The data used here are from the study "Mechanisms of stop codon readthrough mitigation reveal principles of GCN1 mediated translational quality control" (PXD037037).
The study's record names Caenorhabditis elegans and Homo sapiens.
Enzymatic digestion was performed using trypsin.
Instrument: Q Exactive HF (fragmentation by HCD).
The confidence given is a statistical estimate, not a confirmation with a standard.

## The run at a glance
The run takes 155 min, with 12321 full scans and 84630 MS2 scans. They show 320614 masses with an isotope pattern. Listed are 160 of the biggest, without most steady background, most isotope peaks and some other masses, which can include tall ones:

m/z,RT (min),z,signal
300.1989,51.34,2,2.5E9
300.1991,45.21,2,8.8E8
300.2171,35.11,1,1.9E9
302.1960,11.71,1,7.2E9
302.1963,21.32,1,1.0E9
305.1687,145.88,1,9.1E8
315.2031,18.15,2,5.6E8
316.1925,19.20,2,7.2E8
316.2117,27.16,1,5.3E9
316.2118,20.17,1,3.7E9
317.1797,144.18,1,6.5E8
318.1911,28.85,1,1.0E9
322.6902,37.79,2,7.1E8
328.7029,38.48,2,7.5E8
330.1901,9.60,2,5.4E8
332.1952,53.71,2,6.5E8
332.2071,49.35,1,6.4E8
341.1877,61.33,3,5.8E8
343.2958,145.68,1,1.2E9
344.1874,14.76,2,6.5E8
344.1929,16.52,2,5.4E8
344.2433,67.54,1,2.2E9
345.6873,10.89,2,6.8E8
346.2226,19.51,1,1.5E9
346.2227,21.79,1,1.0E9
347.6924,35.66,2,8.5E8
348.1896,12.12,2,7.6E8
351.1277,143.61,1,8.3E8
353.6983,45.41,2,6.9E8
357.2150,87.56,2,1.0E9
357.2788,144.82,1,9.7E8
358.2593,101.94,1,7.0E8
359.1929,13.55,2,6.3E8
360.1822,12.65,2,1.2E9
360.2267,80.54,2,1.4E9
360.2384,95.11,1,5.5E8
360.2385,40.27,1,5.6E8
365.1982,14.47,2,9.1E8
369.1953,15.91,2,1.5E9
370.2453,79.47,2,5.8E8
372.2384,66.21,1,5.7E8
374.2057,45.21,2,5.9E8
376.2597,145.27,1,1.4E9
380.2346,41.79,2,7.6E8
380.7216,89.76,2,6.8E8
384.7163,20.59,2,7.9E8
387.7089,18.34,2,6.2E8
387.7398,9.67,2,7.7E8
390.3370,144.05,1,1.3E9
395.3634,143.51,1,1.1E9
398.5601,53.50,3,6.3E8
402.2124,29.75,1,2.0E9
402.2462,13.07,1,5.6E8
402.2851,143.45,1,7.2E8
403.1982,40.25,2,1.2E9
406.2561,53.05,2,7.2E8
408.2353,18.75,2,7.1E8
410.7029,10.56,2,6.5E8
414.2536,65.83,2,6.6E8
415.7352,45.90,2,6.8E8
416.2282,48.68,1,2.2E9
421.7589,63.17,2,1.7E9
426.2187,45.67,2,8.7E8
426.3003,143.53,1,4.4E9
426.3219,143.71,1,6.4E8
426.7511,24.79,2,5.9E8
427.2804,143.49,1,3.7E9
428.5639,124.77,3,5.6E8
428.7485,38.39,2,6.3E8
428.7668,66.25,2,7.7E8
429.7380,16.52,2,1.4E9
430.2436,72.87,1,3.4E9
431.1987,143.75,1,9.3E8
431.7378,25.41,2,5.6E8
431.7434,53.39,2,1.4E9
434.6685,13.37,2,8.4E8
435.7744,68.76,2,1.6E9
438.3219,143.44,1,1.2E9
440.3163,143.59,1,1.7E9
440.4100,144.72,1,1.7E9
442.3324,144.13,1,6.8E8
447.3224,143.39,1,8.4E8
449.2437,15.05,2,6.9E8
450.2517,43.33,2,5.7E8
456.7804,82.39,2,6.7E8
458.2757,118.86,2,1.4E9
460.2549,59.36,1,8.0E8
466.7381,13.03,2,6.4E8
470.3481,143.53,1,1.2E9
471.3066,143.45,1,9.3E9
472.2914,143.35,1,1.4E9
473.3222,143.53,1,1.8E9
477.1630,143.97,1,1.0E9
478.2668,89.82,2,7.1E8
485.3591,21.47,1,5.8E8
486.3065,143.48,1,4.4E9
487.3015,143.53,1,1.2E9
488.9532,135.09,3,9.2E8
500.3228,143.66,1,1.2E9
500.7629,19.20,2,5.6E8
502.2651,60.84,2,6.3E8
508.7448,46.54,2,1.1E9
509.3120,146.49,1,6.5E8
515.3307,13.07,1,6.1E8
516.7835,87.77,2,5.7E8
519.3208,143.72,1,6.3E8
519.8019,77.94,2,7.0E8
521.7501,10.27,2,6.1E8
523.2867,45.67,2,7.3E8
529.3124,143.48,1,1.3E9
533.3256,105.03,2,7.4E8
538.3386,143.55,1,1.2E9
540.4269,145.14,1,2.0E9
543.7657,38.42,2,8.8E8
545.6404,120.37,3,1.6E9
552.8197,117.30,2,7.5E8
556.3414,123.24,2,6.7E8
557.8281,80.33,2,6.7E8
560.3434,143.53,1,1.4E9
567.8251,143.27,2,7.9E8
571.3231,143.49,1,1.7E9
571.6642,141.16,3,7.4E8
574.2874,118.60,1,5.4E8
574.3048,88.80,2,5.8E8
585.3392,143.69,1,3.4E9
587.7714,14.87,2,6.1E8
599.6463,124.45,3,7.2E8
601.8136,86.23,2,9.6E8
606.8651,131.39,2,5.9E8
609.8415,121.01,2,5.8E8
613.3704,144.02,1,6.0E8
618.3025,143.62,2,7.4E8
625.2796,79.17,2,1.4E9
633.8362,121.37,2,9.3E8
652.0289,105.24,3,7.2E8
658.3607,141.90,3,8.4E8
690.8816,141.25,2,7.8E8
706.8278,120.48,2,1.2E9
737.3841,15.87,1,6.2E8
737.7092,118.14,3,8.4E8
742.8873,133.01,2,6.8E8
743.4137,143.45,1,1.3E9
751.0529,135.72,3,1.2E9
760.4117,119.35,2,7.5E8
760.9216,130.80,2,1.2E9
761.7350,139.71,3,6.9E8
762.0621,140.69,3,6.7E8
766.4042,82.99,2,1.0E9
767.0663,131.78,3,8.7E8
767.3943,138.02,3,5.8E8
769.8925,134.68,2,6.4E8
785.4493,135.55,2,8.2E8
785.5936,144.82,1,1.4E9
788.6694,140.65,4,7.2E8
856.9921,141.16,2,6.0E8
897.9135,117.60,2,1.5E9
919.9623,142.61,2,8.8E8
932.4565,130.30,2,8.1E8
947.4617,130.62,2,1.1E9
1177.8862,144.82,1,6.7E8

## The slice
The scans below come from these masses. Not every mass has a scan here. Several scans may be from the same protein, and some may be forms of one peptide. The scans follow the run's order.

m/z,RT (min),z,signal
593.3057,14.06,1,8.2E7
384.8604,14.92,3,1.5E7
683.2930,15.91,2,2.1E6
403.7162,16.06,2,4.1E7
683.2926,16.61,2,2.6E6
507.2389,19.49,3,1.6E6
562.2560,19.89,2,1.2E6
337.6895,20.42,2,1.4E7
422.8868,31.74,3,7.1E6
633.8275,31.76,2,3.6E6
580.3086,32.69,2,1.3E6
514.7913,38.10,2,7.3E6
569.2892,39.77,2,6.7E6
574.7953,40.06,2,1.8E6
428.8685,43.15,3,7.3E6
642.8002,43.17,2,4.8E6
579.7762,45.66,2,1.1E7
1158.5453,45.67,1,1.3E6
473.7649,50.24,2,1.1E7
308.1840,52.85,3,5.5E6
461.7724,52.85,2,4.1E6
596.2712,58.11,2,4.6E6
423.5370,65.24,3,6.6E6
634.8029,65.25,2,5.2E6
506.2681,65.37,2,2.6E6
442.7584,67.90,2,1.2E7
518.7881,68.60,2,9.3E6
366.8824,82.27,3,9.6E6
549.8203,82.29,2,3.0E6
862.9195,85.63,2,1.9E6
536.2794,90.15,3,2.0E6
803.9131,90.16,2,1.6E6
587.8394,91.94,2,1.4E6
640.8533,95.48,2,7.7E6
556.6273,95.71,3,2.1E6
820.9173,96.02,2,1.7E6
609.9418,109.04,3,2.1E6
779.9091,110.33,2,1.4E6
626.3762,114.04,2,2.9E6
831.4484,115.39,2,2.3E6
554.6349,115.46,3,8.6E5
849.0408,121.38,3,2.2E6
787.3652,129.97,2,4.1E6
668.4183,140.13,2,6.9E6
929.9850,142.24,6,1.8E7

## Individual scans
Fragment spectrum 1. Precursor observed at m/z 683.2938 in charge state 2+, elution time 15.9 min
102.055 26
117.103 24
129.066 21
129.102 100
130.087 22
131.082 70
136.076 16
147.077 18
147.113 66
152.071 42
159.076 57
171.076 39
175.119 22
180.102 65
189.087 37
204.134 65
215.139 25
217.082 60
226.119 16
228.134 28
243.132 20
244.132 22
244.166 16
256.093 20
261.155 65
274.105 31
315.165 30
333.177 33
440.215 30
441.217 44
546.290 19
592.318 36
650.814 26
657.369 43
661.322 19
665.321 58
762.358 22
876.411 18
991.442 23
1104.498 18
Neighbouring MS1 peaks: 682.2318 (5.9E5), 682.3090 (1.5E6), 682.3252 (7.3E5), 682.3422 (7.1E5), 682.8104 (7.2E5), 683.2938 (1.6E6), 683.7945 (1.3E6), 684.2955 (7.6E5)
Fragment assignments: 147.113 (y1 +K) | 204.134 (y2 +G) | 333.177 (y3 +E) | 546.290 (y5 +NV) | 661.322 (y6 +D) | 762.358 (y7 +T) | 876.411 (y8 +N) | 991.442 (y9 +D) | 217.082 (b2 +TN[+0.9840]) | 274.105 (b3 +G) | 129.102 (y1-H2O) | 130.087 (y1-NH3) | 315.165 (y3-H2O) | 256.093 (b3-H2O) | 189.087 (a2) | 102.055 (immonium E)
Top candidate: TN[+0.9840]GTDNTDNVEGK (99%)

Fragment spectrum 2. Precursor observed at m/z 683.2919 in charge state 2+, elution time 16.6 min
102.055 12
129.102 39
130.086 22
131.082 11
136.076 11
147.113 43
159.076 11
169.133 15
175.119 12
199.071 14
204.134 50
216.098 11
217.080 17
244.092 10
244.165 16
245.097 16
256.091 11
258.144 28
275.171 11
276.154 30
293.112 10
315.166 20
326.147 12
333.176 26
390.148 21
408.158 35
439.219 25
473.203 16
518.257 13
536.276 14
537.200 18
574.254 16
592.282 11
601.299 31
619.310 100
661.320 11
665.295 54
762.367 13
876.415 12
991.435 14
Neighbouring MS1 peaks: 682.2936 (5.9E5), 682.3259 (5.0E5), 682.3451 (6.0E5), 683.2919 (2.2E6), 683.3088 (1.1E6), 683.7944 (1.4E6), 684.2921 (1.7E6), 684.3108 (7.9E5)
The same precursor as scan 1. Recurring here: that scan's b2, y1, y2, y3, y6, y7, y8 and y9.
Fragment assignments: 147.113 (y1 +K) | 204.134 (y2 +G) | 333.176 (y3 +E) | 661.320 (y6 +DNV) | 762.367 (y7 +T) | 876.415 (y8 +N) | 991.435 (y9 +D) | 217.080 (b2 +TN[+0.9840]) | 129.102 (y1-H2O) | 130.086 (y1-NH3) | 315.166 (y3-H2O) | 199.071 (b2-H2O) | 256.091 (b3-H2O) | 102.055 (immonium E)
Top candidate: TN[+0.9840]GTDNTDNVEGK (98%)

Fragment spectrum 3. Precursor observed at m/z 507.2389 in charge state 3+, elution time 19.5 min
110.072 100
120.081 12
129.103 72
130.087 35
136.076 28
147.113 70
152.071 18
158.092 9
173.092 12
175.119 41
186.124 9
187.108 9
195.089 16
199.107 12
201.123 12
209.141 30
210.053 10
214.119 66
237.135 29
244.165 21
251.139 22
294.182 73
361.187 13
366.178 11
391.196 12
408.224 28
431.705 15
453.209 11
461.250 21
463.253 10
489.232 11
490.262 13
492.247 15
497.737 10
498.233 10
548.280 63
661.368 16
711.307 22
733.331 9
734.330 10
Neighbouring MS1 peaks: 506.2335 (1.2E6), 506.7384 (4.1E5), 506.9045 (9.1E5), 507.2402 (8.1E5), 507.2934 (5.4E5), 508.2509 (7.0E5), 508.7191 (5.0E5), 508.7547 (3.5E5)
Fragment assignments: 175.119 (y1 +R) | 461.250 (y4 +NTA) | 548.280 (y5 +S) | 661.368 (y6 +L) | 237.135 (b2 +HV) | 366.178 (b3 +E) | 453.209 (b4 +S) | 711.307 (b7 +SGN) | 158.092 (y1-NH3) | 209.141 (a2) | 110.072 (immonium H)
Top candidate: HVESSGNM[+15.9949]LSNTAR with an M+1 precursor (99%)

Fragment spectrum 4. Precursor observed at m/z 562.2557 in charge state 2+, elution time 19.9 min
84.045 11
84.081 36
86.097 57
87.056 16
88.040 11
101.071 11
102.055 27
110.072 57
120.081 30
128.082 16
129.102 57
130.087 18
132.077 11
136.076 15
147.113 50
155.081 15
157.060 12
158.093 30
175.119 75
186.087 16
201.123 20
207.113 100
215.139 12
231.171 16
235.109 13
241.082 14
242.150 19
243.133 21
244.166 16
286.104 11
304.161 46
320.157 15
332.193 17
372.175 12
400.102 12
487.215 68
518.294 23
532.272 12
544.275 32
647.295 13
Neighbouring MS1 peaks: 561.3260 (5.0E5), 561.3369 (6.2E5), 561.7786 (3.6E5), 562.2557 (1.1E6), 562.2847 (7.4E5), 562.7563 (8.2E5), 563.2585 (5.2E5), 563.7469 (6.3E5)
Fragment assignments: 147.113 (y1 +K) | 332.193 (y3 +AN) | 532.272 (y5 +AE) | 647.295 (y6 +D) | 235.109 (b2 +SF) | 129.102 (y1-H2O) | 130.087 (y1-NH3) | 207.113 (a2) | 84.045 (immonium E-H2O) | 84.081 (immonium K-NH3) | 87.056 (immonium N) | 88.040 (immonium D) | 101.071 (immonium Q) | 102.055 (immonium E) | 120.081 (immonium F)
Top candidate: SFNQDAEANK (85%)

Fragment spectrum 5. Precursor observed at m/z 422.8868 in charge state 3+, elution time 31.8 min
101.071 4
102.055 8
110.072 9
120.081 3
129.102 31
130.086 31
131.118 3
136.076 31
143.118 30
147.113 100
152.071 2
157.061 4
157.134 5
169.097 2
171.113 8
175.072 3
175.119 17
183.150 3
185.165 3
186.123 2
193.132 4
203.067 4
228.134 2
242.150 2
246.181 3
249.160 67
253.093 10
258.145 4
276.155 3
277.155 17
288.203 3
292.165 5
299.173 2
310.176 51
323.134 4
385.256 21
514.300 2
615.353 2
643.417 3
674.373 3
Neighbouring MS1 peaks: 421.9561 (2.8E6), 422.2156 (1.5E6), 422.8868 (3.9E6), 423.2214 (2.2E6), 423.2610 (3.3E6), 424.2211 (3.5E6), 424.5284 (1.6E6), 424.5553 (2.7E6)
Fragment assignments: 175.119 (y1 +R) | 288.203 (y2 +I) | 385.256 (y3 +P) | 193.132 (y3^2) | 514.300 (y4 +E) | 615.353 (y5 +T) | 171.113 (b2 +GI) | 299.173 (y5-H2O^2) | 143.118 (a2) | 258.145 (a3) | 101.071 (immonium Q) | 102.055 (immonium E) | 110.072 (immonium H)
Top candidate: GIDHTQTEPIR (99%)

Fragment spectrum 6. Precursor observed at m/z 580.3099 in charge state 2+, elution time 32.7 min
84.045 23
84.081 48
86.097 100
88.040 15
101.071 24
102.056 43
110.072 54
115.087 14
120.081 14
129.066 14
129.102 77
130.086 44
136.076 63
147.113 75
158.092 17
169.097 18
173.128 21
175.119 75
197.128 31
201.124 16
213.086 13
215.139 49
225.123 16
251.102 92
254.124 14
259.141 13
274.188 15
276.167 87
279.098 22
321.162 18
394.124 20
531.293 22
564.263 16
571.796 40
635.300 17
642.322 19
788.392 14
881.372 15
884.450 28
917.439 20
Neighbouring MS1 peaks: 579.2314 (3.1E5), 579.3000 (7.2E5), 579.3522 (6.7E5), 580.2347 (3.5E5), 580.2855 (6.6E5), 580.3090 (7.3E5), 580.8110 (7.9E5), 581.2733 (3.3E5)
Fragment assignments: 175.119 (y1 +R) | 276.167 (y2 +T) | 642.322 (b5) | 884.450 (b7 +IE) | 158.092 (y1-NH3) | 259.141 (y2-NH3) | 254.124 (b2-NH3) | 571.796 (parent-NH3^2) | 84.045 (immonium E-H2O) | 86.097 (immonium L/I) | 102.056 (immonium E)
Top candidate: NREELIETR (90%)

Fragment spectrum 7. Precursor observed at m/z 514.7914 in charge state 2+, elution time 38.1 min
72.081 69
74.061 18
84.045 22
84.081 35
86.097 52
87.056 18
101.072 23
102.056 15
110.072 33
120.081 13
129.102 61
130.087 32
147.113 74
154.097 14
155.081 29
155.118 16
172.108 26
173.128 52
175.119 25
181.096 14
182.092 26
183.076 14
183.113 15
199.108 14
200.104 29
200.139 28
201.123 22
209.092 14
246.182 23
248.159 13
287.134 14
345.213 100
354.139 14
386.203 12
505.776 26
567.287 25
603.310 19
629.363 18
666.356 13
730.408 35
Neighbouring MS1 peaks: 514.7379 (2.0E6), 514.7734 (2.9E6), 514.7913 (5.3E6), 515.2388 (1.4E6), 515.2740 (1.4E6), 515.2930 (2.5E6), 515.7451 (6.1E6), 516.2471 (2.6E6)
Fragment assignments: 147.113 (y1 +K) | 248.159 (y2 +T) | 345.213 (y3 +P) | 629.363 (y6 +ANV) | 730.408 (y7 +T) | 200.104 (b2 +QA) | 129.102 (y1-H2O) | 130.087 (y1-NH3) | 182.092 (b2-H2O) | 183.076 (b2-NH3) | 567.287 (b6-H2O) | 666.356 (b7-H2O) | 101.072 (a1) | 172.108 (a2) | 173.128 (internal VT-CO) | 181.096 (internal PT-H2O) | 183.113 (internal VT-H2O) | 199.108 (internal PT) | 201.123 (internal VT) | 287.134 (internal TAN) | 386.203 (internal VTAN) | 72.081 (immonium V) | 74.061 (immonium T) | 84.045 (immonium Q-NH3) | 84.081 (immonium K-NH3) | 87.056 (immonium N)
Top candidate: QAVTANVPTK (99%)

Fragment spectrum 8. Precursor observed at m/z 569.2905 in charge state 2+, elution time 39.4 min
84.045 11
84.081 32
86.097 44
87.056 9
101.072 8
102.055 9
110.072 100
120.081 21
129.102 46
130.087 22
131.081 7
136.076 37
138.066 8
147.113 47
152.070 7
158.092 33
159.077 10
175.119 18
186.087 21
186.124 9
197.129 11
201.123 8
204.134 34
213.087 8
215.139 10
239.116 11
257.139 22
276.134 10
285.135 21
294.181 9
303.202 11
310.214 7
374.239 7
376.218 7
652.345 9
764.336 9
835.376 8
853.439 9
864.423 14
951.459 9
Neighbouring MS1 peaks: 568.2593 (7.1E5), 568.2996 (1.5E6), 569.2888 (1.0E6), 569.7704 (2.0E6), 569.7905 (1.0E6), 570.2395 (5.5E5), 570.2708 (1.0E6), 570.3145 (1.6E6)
Fragment assignments: 147.113 (y1 +K) | 204.134 (y2 +G) | 303.202 (y3 +V) | 374.239 (y4 +A) | 853.439 (y9) | 285.135 (b2 +HF) | 764.336 (b7) | 835.376 (b8 +A) | 129.102 (y1-H2O) | 130.087 (y1-NH3) | 186.124 (y2-H2O) | 257.139 (a2) | 84.081 (immonium K-NH3) | 110.072 (immonium H) | 120.081 (immonium F) | 136.076 (immonium Y)
Top candidate: HFGSTAYAVGK (99%)

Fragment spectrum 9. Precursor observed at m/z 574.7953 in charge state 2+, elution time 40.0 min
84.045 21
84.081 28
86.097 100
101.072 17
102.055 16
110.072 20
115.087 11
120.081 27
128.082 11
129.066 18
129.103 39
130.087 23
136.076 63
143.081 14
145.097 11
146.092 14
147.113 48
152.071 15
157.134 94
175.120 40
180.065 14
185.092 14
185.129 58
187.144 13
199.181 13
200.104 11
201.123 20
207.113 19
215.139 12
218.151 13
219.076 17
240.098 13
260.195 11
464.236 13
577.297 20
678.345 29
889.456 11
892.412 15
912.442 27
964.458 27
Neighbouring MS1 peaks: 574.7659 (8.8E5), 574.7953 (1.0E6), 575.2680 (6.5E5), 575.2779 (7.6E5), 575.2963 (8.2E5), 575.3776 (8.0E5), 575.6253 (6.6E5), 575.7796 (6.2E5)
Fragment assignments: 147.113 (y1 +K) | 464.236 (y4 +TES) | 964.458 (y10) | 185.129 (b2 +AI) | 129.103 (y1-H2O) | 130.087 (y1-NH3) | 157.134 (a2) | 84.045 (immonium E-H2O) | 84.081 (immonium K-NH3) | 86.097 (immonium L/I) | 102.055 (immonium E)
Top candidate: AIASGDGLTESK (90%)

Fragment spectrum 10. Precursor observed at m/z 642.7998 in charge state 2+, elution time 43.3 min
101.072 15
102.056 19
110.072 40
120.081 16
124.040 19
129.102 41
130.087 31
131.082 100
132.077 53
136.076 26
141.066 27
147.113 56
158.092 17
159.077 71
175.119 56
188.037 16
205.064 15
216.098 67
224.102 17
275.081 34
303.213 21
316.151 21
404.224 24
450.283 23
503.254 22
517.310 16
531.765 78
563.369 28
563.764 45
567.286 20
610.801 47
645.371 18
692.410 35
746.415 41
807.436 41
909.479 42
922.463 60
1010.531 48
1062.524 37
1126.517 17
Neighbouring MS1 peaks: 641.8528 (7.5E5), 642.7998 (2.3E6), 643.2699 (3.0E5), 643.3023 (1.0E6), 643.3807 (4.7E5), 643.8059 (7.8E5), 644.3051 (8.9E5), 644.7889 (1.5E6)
Fragment assignments: 147.113 (y1 +K) | 303.213 (y2 +R) | 450.283 (y3 +F) | 563.369 (y4 +L) | 692.410 (y5 +E) | 807.436 (y6 +D) | 404.224 (y6^2) | 922.463 (y7 +D) | 1126.517 (y9 +GM[+15.9949]) | 563.764 (y9^2) | 159.077 (b2 +SA) | 216.098 (b3 +G) | 129.102 (y1-H2O) | 130.087 (y1-NH3) | 1062.524 (y9-CH4SO) | 531.765 (y9-CH4SO^2) | 141.066 (b2-H2O) | 131.082 (a2) | 610.801 (parent-CH4SO^2) | 205.064 (internal GM[+15.9949]) | 102.056 (immonium E) | 120.081 (immonium F)
Top candidate: SAGM[+15.9949]DDELFRK (99%)

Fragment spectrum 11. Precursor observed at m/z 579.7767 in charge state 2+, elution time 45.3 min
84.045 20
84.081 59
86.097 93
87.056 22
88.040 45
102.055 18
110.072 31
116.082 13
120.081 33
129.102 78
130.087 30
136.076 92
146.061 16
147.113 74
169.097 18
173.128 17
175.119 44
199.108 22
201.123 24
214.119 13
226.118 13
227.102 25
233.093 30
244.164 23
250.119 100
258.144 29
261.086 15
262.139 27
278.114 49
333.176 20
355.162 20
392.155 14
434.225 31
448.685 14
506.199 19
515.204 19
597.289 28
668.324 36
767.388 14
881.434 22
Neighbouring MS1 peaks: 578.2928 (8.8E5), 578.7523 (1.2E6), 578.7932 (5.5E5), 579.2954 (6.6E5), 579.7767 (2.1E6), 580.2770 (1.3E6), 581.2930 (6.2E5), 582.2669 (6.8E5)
Fragment assignments: 147.113 (y1 +K) | 262.139 (y2 +D) | 333.176 (y3 +A) | 434.225 (y4 +T) | 597.289 (y5 +Y) | 668.324 (y6 +A) | 767.388 (y7 +V) | 881.434 (y8 +N) | 278.114 (b2 +NY) | 392.155 (b3 +N) | 129.102 (y1-H2O) | 130.087 (y1-NH3) | 261.086 (b2-NH3) | 87.056 (a1) | 250.119 (a2) | 214.119 (internal NV) | 84.081 (immonium K-NH3) | 88.040 (immonium D) | 136.076 (immonium Y)
Top candidate: NYNVAYTADK (99%)

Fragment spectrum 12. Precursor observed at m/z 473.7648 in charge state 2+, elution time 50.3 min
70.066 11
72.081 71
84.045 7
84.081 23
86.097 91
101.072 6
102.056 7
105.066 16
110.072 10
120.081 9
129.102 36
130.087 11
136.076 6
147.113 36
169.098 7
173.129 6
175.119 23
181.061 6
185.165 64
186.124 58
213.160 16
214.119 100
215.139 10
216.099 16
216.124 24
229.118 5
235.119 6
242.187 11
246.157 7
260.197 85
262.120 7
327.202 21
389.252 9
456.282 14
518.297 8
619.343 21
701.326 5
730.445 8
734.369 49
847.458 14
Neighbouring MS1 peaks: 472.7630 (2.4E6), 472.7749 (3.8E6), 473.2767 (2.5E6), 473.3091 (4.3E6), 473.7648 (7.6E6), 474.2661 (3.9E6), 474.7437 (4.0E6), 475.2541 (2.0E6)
Fragment assignments: 175.119 (y1 +R) | 389.252 (y3 +TI) | 518.297 (y4 +E) | 619.343 (y5 +T) | 734.369 (y6 +D) | 847.458 (y7 +L) | 213.160 (b2 +VL) | 185.165 (a2) | 72.081 (immonium V) | 84.045 (immonium E-H2O) | 86.097 (immonium L/I) | 102.056 (immonium E)
Top candidate: VLDTETIR (99%)

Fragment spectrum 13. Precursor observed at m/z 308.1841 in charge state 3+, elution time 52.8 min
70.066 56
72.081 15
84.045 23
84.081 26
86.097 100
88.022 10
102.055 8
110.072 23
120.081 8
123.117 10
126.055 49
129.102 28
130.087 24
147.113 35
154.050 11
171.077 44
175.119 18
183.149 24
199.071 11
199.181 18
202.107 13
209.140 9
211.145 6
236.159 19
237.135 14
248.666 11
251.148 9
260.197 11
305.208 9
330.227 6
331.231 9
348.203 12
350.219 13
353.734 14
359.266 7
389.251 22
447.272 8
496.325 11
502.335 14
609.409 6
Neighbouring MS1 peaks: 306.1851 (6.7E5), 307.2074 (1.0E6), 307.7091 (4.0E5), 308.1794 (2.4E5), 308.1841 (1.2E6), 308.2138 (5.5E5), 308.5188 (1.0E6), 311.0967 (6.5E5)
Fragment assignments: 147.113 (y1 +K) | 260.197 (y2 +L) | 359.266 (y3 +V) | 496.325 (y4 +H) | 248.666 (y4^2) | 609.409 (y5 +L) | 305.208 (y5^2) | 353.734 (y6^2 +P) | 236.159 (y6^3) | 129.102 (y1-H2O) | 130.087 (y1-NH3) | 199.071 (b2-H2O) | 102.055 (a1) | 183.149 (internal PL-CO) | 209.140 (internal HV-CO) | 211.145 (internal PL) | 237.135 (internal HV) | 251.148 (internal LH) | 348.203 (internal PLH) | 350.219 (internal LHV) | 447.272 (internal PLHV) | 70.066 (immonium P) | 72.081 (immonium V) | 84.045 (immonium E-H2O) | 84.081 (immonium K-NH3) | 86.097 (immonium L/I) | 110.072 (immonium H)
Top candidate: ESPLHVLK (99%)

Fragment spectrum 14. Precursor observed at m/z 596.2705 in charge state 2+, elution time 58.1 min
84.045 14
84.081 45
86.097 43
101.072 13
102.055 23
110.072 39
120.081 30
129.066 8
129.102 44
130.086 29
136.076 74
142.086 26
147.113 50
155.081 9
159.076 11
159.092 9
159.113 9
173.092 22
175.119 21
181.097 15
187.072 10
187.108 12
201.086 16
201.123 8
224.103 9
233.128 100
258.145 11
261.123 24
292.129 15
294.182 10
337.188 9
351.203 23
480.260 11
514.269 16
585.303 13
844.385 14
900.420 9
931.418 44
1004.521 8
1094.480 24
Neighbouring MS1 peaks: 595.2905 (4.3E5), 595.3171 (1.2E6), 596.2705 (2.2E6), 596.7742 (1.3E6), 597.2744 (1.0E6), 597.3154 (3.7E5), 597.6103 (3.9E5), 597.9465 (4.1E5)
Fragment assignments: 147.113 (y1 +K) | 294.182 (y2 +F) | 351.203 (y3 +G) | 514.269 (y4 +Y) | 585.303 (y5 +A) | 844.385 (y8 +SGD) | 931.418 (y9 +S) | 1094.480 (y10 +Y) | 261.123 (b2 +PY) | 129.102 (y1-H2O) | 130.086 (y1-NH3) | 233.128 (a2) | 159.076 (internal DA-CO) | 187.072 (internal DA) | 292.129 (internal AYG) | 84.081 (immonium K-NH3) | 120.081 (immonium F) | 136.076 (immonium Y)
Top candidate: PYSSGDAYGFK (99%)

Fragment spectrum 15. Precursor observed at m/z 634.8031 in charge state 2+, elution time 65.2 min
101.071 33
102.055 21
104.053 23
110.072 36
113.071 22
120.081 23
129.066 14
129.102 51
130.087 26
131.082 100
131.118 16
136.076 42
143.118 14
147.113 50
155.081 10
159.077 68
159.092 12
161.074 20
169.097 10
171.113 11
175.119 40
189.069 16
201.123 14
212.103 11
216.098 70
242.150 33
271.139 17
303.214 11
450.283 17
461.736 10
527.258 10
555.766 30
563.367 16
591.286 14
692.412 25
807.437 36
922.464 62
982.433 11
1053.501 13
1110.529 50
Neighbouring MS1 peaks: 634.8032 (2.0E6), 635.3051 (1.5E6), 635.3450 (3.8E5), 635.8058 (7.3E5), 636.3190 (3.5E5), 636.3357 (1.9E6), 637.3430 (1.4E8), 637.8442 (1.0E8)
Compared with scan 10, this peptide measures about 15.99 Da lighter. The peaks in common include that scan's b3, y1, y2, y3, y4, y5, y6 and y7. Shifted by that mass, divided by the ion's charge: that scan's y9 to 1110.529, y9^2 to 555.766.
Fragment assignments: 147.113 (y1 +K) | 303.214 (y2 +R) | 450.283 (y3 +F) | 563.367 (y4 +L) | 692.412 (y5 +E) | 807.437 (y6 +D) | 922.464 (y7 +D) | 461.736 (y7^2) | 1053.501 (y8 +M) | 527.258 (y8^2) | 1110.529 (y9 +G) | 555.766 (y9^2) | 591.286 (y10^2 +A) | 159.077 (b2 +SA) | 216.098 (b3 +G) | 129.102 (y1-H2O) | 130.087 (y1-NH3) | 131.082 (a2) | 101.071 (internal AG-CO) | 129.066 (internal AG) | 161.074 (internal GM-CO) | 189.069 (internal GM) | 102.055 (immonium E) | 104.053 (immonium M) | 120.081 (immonium F)
Top candidate: SAGMDDELFRK (99%)

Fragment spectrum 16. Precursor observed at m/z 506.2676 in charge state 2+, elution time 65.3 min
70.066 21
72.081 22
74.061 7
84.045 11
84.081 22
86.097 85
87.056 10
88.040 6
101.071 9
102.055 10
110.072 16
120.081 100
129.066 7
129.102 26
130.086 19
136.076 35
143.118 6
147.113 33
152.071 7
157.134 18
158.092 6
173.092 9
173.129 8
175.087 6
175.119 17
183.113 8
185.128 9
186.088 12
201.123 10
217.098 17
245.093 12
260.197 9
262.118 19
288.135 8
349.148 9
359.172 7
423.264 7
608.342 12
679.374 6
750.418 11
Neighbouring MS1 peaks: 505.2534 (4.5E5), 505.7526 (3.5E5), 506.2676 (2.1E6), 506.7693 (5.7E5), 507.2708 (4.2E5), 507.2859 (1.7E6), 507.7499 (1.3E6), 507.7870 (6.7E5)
Fragment assignments: 147.113 (y1 +K) | 260.197 (y2 +L) | 423.264 (y3 +Y) | 608.342 (y5 +GQ) | 679.374 (y6 +A) | 750.418 (y7 +A) | 262.118 (b2 +FN) | 129.102 (y1-H2O) | 130.086 (y1-NH3) | 245.093 (b2-NH3) | 129.066 (internal AG) | 158.092 (internal NA-CO) | 186.088 (internal NA) | 349.148 (internal GQY) | 84.045 (immonium Q-NH3) | 84.081 (immonium K-NH3) | 86.097 (immonium L/I) | 87.056 (immonium N) | 101.071 (immonium Q) | 120.081 (immonium F) | 136.076 (immonium Y)
Top candidate: FNAAGQYLK (99%)

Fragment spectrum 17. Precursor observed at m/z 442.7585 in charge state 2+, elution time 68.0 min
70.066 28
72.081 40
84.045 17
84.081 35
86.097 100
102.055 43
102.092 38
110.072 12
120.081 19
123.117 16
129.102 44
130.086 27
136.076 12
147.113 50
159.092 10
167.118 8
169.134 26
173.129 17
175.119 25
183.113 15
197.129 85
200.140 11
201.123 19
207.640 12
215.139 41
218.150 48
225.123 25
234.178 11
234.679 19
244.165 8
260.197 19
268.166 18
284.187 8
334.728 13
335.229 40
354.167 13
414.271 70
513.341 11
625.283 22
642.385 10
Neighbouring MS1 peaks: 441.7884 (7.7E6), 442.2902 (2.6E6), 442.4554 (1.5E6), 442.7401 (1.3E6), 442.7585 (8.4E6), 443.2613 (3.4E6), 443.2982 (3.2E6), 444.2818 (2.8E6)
Fragment assignments: 147.113 (y1 +K) | 218.150 (y2 +A) | 414.271 (y4 +PV) | 207.640 (y4^2) | 513.341 (y5 +V) | 642.385 (y6 +E) | 129.102 (y1-H2O) | 130.086 (y1-NH3) | 200.140 (y2-H2O) | 201.123 (y2-NH3) | 225.123 (b2-H2O) | 354.167 (b3-H2O) | 102.055 (a1) | 215.139 (a2) | 169.134 (internal VP-CO) | 197.129 (internal VP) | 268.166 (internal PVA) | 70.066 (immonium P) | 72.081 (immonium V) | 84.045 (immonium E-H2O) | 84.081 (immonium K-NH3) | 86.097 (immonium L/I)
Top candidate: ELEVPVAK (95%)

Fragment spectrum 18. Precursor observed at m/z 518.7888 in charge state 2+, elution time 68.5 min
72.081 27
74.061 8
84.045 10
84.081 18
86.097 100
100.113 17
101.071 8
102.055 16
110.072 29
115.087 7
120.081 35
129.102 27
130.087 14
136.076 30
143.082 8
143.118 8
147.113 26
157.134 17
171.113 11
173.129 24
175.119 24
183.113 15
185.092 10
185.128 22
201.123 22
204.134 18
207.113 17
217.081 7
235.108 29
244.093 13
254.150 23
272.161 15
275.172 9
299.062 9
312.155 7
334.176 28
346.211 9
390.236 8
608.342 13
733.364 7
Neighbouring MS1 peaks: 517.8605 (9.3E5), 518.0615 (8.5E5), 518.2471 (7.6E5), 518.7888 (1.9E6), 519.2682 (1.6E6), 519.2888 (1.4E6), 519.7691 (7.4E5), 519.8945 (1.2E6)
Fragment assignments: 147.113 (y1 +K) | 390.236 (y4 +TAA) | 608.342 (y6 +FA) | 201.123 (b2 +LS) | 129.102 (y1-H2O) | 130.087 (y1-NH3) | 272.161 (y3-NH3) | 183.113 (b2-H2O) | 312.155 (b3-H2O) | 173.129 (a2) | 115.087 (internal AA-CO) | 143.082 (internal AA) | 217.081 (internal SE) | 72.081 (immonium V) | 74.061 (immonium T) | 84.045 (immonium E-H2O) | 84.081 (immonium K-NH3) | 86.097 (immonium L/I) | 102.055 (immonium E) | 120.081 (immonium F)
Top candidate: LSEVFATAAK (90%)

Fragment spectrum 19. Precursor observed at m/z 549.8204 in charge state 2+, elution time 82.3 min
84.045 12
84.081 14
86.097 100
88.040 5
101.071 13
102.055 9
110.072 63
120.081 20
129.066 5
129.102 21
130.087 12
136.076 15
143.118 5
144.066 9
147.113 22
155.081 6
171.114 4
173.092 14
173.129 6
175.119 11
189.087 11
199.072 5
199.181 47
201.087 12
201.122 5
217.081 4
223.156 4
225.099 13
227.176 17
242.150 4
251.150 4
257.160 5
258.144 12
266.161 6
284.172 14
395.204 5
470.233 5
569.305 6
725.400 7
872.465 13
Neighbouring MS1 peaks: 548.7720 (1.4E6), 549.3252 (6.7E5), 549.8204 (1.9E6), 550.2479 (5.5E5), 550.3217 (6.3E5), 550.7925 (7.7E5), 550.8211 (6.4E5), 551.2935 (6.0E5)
Fragment assignments: 147.113 (y1 +K) | 284.172 (y2 +H) | 470.233 (y4 +AD) | 569.305 (y5 +V) | 725.400 (y7 +GV) | 872.465 (y8 +F) | 227.176 (b2 +II) | 129.102 (y1-H2O) | 130.087 (y1-NH3) | 266.161 (y2-H2O) | 199.181 (a2) | 143.118 (internal VA-CO) | 171.114 (internal VA) | 84.081 (immonium K-NH3) | 86.097 (immonium L/I) | 88.040 (immonium D) | 110.072 (immonium H) | 120.081 (immonium F)
Top candidate: IIFGVVADHK (99%)

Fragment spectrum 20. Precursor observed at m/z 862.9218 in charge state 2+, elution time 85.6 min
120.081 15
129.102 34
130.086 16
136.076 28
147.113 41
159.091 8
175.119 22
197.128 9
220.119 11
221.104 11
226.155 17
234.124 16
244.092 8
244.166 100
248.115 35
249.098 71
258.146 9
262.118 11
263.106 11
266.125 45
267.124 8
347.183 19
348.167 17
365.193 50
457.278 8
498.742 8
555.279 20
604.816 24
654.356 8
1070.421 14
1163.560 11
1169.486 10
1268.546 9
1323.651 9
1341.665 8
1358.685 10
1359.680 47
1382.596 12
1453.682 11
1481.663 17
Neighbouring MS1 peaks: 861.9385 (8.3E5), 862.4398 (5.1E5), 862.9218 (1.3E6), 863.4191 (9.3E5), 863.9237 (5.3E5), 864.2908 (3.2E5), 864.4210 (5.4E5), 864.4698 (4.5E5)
Fragment assignments: 147.113 (y1 +K) | 244.166 (y2 +P) | 457.278 (y5 +GGV) | 1070.421 (b10) | 1169.486 (b11 +V) | 1268.546 (b12 +V) | 1382.596 (b14 +GG) | 1481.663 (b15 +V) | 129.102 (y1-H2O) | 130.086 (y1-NH3) | 226.155 (y2-H2O)
Top candidate: GTN[+0.9840]EC[+57.0215]GIEHAVVGGVPK (50%)

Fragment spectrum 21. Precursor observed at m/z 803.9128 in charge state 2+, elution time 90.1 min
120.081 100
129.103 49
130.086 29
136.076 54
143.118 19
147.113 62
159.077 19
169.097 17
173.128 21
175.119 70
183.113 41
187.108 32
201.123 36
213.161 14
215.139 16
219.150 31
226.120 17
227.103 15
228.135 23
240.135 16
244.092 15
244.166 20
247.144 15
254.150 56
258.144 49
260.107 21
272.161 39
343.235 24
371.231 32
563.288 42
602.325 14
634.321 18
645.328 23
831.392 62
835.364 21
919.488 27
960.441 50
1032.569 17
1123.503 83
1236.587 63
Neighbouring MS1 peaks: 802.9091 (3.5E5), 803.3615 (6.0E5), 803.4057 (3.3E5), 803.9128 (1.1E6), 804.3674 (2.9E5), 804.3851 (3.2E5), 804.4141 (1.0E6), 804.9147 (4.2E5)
Fragment assignments: 175.119 (y1 +R) | 645.328 (y6) | 831.392 (y8 +GE) | 960.441 (y9 +E) | 1123.503 (y10 +Y) | 1236.587 (y11 +L) | 201.123 (b2 +IS) | 272.161 (b3 +A) | 371.231 (b4 +V) | 183.113 (b2-H2O) | 254.150 (b3-H2O) | 173.128 (a2) | 244.166 (a3) | 343.235 (a4) | 159.077 (internal SA) | 213.161 (internal VL) | 240.135 (internal SAV-H2O) | 258.144 (internal SAV) | 136.076 (immonium Y)
Top candidate: ISAVLYEGEAVNGER (99%)

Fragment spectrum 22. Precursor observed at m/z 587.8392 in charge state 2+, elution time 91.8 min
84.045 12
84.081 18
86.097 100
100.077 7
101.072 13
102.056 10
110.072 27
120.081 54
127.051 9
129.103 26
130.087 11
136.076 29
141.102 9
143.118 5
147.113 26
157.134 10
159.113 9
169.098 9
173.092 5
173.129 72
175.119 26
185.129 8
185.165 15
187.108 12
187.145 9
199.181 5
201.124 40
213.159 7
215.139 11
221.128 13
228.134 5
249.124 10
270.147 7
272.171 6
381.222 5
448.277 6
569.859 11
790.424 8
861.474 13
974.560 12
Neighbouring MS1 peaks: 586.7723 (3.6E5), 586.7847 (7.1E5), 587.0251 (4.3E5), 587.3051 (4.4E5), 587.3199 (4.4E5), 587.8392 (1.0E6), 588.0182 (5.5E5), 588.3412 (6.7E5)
Fragment assignments: 147.113 (y1 +K) | 448.277 (y4 +TSI) | 790.424 (y7 +NID) | 861.474 (y8 +A) | 974.560 (y9 +I) | 201.124 (b2 +TV) | 129.103 (y1-H2O) | 130.087 (y1-NH3) | 173.129 (a2) | 157.134 (internal IA-CO) | 185.129 (internal IA) | 185.165 (internal VI-CO) | 213.159 (internal VI) | 228.134 (internal NI) | 84.081 (immonium K-NH3) | 86.097 (immonium L/I)
Top candidate: TVIANIDTSIK (99%)

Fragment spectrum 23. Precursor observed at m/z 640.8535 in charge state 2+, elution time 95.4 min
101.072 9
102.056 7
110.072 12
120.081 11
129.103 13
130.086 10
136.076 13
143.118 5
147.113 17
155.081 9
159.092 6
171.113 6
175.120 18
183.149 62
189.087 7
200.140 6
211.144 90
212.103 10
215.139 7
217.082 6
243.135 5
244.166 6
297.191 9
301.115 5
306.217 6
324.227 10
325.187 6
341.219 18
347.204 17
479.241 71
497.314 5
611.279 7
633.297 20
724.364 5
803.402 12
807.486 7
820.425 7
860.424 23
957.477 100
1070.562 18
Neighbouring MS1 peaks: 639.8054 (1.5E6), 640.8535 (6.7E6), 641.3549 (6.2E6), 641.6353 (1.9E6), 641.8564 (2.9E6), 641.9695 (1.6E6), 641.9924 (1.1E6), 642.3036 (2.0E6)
Fragment assignments: 175.120 (y1 +R) | 347.204 (y3 +TA) | 633.297 (y6 +GND) | 803.402 (y8 +GI) | 860.424 (y9 +G) | 957.477 (y10 +P) | 479.241 (y10^2) | 1070.562 (y11 +L) | 211.144 (b2 +LP) | 324.227 (b3 +L) | 306.217 (b3-H2O) | 183.149 (a2) | 143.118 (internal GI-CO) | 155.081 (internal PG) | 171.113 (internal GI) | 189.087 (internal DT-CO) | 212.103 (internal PGG) | 217.082 (internal DT) | 325.187 (internal LPGG)
Top candidate: LPLPGGIGNDTAR (99%)

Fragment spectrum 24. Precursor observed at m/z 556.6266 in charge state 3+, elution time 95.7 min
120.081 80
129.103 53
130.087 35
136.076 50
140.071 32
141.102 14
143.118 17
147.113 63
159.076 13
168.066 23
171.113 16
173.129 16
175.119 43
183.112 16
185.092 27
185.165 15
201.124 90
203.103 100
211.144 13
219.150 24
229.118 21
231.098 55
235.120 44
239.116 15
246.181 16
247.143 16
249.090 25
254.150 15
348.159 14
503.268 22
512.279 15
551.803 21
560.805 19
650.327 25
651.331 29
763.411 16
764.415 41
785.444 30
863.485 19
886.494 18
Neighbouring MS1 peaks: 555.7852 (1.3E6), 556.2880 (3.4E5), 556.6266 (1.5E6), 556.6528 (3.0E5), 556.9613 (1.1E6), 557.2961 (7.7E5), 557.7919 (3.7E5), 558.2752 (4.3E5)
Fragment assignments: 147.113 (y1 +K) | 246.181 (y2 +V) | 173.129 (y3^2 +V) | 785.444 (y7) | 886.494 (y8 +T) | 512.279 (y9^2 +H) | 560.805 (y10^2 +P) | 231.098 (b2 +TE) | 129.103 (y1-H2O) | 130.087 (y1-NH3) | 503.268 (y9-H2O^2) | 551.803 (y10-H2O^2) | 203.103 (a2) | 143.118 (internal VA-CO) | 171.113 (internal VA) | 201.124 (internal VE-CO) | 219.150 (internal FV-CO) | 229.118 (internal VE) | 235.120 (internal PH) | 239.116 (internal HT) | 247.143 (internal FV) | 120.081 (immonium F)
Top candidate: TEFVAPHTPDVEVVK (99%)

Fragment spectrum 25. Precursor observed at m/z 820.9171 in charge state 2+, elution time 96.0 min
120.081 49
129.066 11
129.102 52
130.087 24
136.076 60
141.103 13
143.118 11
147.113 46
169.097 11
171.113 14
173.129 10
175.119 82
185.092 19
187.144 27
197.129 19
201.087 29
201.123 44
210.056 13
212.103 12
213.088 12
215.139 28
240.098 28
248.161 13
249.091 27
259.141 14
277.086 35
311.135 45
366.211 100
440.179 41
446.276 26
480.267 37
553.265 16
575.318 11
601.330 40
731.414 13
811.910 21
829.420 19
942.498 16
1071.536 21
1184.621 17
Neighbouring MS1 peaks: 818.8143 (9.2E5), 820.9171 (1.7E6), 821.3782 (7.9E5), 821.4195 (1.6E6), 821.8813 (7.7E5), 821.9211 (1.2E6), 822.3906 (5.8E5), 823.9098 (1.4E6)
Fragment assignments: 175.119 (y1 +R) | 446.276 (y4 +GLT) | 575.318 (y5 +E) | 731.414 (y6 +R) | 480.267 (y8^2 +ID) | 601.330 (y10^2 +LE) | 240.098 (b2 +[-17.0265]-QQ) | 311.135 (b3 +A) | 440.179 (b4 +E) | 553.265 (b5 +L) | 259.141 (y2-NH3) | 829.420 (y7-NH3) | 942.498 (y8-NH3) | 1071.536 (y9-NH3) | 1184.621 (y10-NH3) | 212.103 (a2) | 811.910 (parent-H2O^2) | 143.118 (internal GL-CO) | 171.113 (internal GL) | 187.144 (internal LT-CO) | 197.129 (internal LT-H2O) | 201.087 (internal AE) | 215.139 (internal LT)
Top candidate: [-17.0265]-QQAELEIDREGLTR (99%)

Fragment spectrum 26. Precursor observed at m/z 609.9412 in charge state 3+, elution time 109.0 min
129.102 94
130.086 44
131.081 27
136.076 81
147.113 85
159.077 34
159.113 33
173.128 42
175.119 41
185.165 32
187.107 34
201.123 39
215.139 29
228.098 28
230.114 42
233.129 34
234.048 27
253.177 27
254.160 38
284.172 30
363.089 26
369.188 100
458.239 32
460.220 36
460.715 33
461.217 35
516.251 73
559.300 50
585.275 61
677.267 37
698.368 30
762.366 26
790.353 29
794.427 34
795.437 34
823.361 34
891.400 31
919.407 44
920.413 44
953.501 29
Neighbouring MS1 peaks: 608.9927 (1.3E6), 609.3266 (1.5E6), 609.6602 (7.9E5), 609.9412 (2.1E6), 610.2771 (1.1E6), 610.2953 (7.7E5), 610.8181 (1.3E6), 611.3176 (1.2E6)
Fragment assignments: 147.113 (y1 +K) | 215.139 (b2 +TI) | 129.102 (y1-H2O) | 130.086 (y1-NH3)
Top candidate: TIMEVEEM[+15.9949]EEDVTQK with an M+1 precursor (25%); TIM[+15.9949]EVEEMEEDVTQK with an M+1 precursor (10%)
The fragments leave the site open.

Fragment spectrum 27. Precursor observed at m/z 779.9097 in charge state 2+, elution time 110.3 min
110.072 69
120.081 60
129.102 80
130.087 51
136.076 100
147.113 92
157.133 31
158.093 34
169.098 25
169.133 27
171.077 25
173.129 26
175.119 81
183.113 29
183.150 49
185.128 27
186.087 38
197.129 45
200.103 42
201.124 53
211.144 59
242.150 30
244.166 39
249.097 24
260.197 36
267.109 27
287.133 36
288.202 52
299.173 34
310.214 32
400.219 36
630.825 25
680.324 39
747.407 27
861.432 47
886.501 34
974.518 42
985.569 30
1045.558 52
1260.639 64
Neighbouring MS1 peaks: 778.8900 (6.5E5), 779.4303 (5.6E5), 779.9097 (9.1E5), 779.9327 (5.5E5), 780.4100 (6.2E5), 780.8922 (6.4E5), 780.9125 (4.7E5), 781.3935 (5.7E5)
Fragment assignments: 175.119 (y1 +R) | 288.202 (y2 +L) | 886.501 (y7) | 985.569 (y8 +V) | 158.093 (y1-NH3) | 171.077 (b2-H2O)
Top candidate: TSEQQVQIELDLR (80%)
Likely interfering peptide: LSAQLALGENSDVIK (2+, m/z 779.43): 147.113 (y1) | 201.124 (b2) | 260.197 (y2) | 400.219 (b4) | 861.432 (y8) | 974.518 (y9) | 1045.558 (y10)

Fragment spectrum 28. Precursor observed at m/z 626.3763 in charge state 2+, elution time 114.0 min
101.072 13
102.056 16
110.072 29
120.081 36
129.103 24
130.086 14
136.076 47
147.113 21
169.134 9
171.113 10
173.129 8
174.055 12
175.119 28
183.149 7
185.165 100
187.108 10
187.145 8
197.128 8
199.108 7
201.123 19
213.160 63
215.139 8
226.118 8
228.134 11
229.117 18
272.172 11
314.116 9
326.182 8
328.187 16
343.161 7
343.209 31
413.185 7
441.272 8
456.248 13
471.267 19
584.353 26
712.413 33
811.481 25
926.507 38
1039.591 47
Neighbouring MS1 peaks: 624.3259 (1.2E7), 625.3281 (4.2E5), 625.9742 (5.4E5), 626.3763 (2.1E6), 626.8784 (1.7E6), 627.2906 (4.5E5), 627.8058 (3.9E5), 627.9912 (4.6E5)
Fragment assignments: 175.119 (y1 +R) | 343.209 (y3 +PA) | 471.267 (y4 +Q) | 584.353 (y5 +I) | 712.413 (y6 +Q) | 811.481 (y7 +V) | 926.507 (y8 +D) | 1039.591 (y9 +L) | 213.160 (b2 +LV) | 441.272 (b4 +LD) | 326.182 (y3-NH3) | 185.165 (a2) | 201.123 (internal LD-CO) | 226.118 (internal QP) | 228.134 (internal VQ) | 229.117 (internal LD) | 328.187 (internal VLD) | 343.161 (internal DVQ) | 456.248 (internal LDVQ) | 101.072 (immonium Q)
Top candidate: LVLDVQIQPAR (99%)

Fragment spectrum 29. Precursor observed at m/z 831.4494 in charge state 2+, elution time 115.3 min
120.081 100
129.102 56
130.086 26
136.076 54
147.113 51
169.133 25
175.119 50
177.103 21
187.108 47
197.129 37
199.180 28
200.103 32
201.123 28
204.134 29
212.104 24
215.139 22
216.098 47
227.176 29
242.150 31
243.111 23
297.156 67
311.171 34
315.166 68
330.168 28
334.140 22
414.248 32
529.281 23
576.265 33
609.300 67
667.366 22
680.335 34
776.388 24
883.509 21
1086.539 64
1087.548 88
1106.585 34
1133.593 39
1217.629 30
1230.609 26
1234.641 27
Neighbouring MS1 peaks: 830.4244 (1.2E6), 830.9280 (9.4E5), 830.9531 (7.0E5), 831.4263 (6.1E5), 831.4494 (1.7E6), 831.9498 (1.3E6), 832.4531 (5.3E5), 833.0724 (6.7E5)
Fragment assignments: 609.300 (y6) | 680.335 (y7 +A) | 1106.585 (y11) | 1234.641 (y12 +Q) | 187.108 (b2 +VS) | 315.166 (b3 +Q) | 297.156 (b3-H2O)
Top candidate: VSQIQAEIIAHGPVEA (90%)

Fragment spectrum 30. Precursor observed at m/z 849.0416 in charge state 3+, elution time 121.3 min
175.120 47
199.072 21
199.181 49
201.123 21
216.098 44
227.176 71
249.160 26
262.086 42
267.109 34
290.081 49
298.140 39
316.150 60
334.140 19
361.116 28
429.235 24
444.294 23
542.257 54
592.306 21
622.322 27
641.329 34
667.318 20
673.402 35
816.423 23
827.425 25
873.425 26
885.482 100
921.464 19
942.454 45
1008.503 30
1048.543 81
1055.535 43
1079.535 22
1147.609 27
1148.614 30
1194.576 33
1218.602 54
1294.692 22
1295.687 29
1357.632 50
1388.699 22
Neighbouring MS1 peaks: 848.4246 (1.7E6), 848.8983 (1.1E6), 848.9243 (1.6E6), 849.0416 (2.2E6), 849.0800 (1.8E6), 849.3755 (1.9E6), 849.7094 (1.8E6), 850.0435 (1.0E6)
Fragment assignments: 542.257 (y4) | 641.329 (y5 +V) | 827.425 (y7 +SV) | 942.454 (y8 +D) | 1055.535 (y9 +I) | 1218.602 (y10 +Y) | 1388.699 (y12 +GI) | 290.081 (b2 +C[+57.0215]E) | 361.116 (b3 +A) | 262.086 (a2) | 298.140 (internal IDS-H2O) | 316.150 (internal IDS)
Top candidate: C[+57.0215]EADSTDGSFSGIYIDSVVHEEK (90%)

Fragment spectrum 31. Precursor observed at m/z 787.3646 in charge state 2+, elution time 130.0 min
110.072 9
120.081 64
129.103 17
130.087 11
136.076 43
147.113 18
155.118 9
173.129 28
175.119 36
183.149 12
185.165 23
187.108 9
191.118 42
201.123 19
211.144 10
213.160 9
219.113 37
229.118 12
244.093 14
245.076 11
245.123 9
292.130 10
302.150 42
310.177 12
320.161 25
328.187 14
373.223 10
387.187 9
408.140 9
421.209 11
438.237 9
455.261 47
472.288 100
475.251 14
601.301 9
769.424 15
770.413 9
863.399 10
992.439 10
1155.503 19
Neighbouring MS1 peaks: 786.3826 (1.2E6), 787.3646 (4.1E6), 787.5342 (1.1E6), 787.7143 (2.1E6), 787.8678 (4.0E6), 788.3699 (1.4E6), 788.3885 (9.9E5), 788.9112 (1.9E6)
Fragment assignments: 147.113 (y1 +K) | 310.177 (y2 +Y) | 438.237 (y3 +Q) | 601.301 (y4 +Y) | 863.399 (y6 +DF) | 992.439 (y7 +E) | 1155.503 (y8 +Y) | 219.113 (b2 +AF) | 320.161 (b3 +T) | 129.103 (y1-H2O) | 130.087 (y1-NH3) | 421.209 (y3-NH3) | 302.150 (b3-H2O) | 191.118 (a2) | 173.129 (internal TV-CO) | 201.123 (internal TV) | 245.076 (internal ED) | 292.130 (internal YQ) | 408.140 (internal YED) | 120.081 (immonium F) | 136.076 (immonium Y)
Top candidate: AFTVYEDFYQYK (99%)

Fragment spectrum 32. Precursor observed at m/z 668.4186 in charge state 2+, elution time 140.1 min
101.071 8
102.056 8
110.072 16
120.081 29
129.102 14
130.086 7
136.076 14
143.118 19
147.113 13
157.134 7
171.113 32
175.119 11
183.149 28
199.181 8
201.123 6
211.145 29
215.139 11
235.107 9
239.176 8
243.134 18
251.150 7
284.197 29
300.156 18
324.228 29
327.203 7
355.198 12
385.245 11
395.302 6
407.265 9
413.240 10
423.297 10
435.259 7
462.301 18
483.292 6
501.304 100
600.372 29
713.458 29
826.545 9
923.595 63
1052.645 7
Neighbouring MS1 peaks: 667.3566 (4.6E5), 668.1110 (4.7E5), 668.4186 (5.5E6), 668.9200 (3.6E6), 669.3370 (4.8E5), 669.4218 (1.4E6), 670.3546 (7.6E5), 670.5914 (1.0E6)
Fragment assignments: 147.113 (y1 +K) | 501.304 (y5) | 600.372 (y6 +V) | 713.458 (y7 +I) | 826.545 (y8 +I) | 923.595 (y9 +P) | 462.301 (y9^2) | 1052.645 (y10 +E) | 171.113 (b2 +LG) | 284.197 (b3 +I) | 413.240 (b4 +E) | 129.102 (y1-H2O) | 130.086 (y1-NH3) | 483.292 (y5-H2O) | 143.118 (a2) | 385.245 (a4) | 183.149 (internal PI-CO) | 211.145 (internal PI) | 215.139 (internal IE-CO) | 243.134 (internal IE) | 300.156 (internal GIE) | 324.228 (internal PII) | 355.198 (internal VPTG) | 423.297 (internal PIIV) | 102.056 (immonium E)
Top candidate: LGIEPIIVPTGVK (99%)

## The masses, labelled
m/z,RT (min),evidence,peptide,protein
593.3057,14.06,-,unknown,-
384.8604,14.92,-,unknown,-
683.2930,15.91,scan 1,TN[+0.9840]GTDNTDNVEGK,mct-6
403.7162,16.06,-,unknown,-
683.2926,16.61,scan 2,TN[+0.9840]GTDNTDNVEGK,mct-6
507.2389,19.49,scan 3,HVESSGNM[+15.9949]LSNTAR with an M+1 precursor,vps-13a
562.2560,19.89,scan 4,SFNQDAEANK,vps-13a
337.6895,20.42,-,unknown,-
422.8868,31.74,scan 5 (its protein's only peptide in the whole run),GIDHTQTEPIR,mdt-9 (rests on one peptide)
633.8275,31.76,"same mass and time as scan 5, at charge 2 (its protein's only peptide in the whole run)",GIDHTQTEPIR,mdt-9 (rests on one peptide)
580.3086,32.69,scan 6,NREELIETR,rabn-5
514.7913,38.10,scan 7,QAVTANVPTK,vps-13a
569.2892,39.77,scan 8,HFGSTAYAVGK,cpr-4 (or a close relative)
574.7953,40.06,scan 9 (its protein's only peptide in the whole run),AIASGDGLTESK,vps-52 (rests on one peptide)
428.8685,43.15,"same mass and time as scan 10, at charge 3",SAGM[+15.9949]DDELFRK,scm-1
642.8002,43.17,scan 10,SAGM[+15.9949]DDELFRK,scm-1
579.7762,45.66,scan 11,NYNVAYTADK,cpr-4
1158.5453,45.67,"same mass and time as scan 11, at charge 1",NYNVAYTADK,cpr-4
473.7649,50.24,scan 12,VLDTETIR,vps-13a
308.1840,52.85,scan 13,ESPLHVLK,vps-13a
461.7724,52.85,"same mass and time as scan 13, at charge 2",ESPLHVLK,vps-13a
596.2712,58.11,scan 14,PYSSGDAYGFK,vps-13a
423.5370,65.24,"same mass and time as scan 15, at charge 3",SAGMDDELFRK,scm-1
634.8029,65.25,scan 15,SAGMDDELFRK,scm-1
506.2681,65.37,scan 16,FNAAGQYLK,vps-13a
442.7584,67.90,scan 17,ELEVPVAK,vps-13a
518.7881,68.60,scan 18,LSEVFATAAK,vps-13a
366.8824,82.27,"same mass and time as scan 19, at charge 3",IIFGVVADHK,mct-6
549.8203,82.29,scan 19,IIFGVVADHK,mct-6
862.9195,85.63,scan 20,GTN[+0.9840]EC[+57.0215]GIEHAVVGGVPK (uncertain),"cpr-4, if the peptide is right"
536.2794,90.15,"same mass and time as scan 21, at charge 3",ISAVLYEGEAVNGER,vps-13a
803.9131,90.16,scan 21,ISAVLYEGEAVNGER,vps-13a
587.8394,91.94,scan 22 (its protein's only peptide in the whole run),TVIANIDTSIK,die-1 (rests on one peptide)
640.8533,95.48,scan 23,LPLPGGIGNDTAR,mct-6
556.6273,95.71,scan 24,TEFVAPHTPDVEVVK,cpr-4
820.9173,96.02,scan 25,[-17.0265]-QQAELEIDREGLTR,vps-13a
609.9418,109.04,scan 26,TIMEVEEM[+15.9949]EEDVTQK with an M+1 precursor (only a guess),"vps-13a, if the peptide is right"
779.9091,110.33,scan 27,TSEQQVQIELDLR (uncertain),"vps-13a, if the peptide is right"
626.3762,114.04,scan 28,LVLDVQIQPAR,vps-13a
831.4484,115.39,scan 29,VSQIQAEIIAHGPVEA,cpr-4
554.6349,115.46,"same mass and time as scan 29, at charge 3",VSQIQAEIIAHGPVEA,cpr-4
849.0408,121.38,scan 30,C[+57.0215]EADSTDGSFSGIYIDSVVHEEK,vps-13a
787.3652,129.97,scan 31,AFTVYEDFYQYK,cpr-4
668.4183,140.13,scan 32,LGIEPIIVPTGVK,pgm-3
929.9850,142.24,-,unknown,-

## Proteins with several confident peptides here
- Scans 1, 2, 19 and 23: 3 peptides of Major facilitator superfamily (MFS) profile domain-containing protein (mct-6, O17328). These scans cover residues 360-372 and 443-465 of its 594 residues.
- Scans 3, 4, 7, 12, 13, 14, 16, 17, 18, 21, 25, 28 and 30: 13 peptides of Vacuolar protein sorting-associated protein 13 (vps-13a, Q94010). These scans cover residues 309-317, 405-418, 635-645, 723-730, 793-800, 1398-1412, 1477-1486, 1523-1532, 1875-1884, 1912-1919, 2093-2115, 2243-2256 and 3090-3100 of its 3212 residues. Scans 26 and 27 may belong here too.
- Scans 8, 11, 24, 29 and 31: 5 peptides of Cathepsin B-like cysteine proteinase 4 (cpr-4, P43508). These scans cover residues 59-73, 217-237 and 239-266 of its 335 residues. 1 of the peptides could also come from a close relative. Scan 20 may belong here too.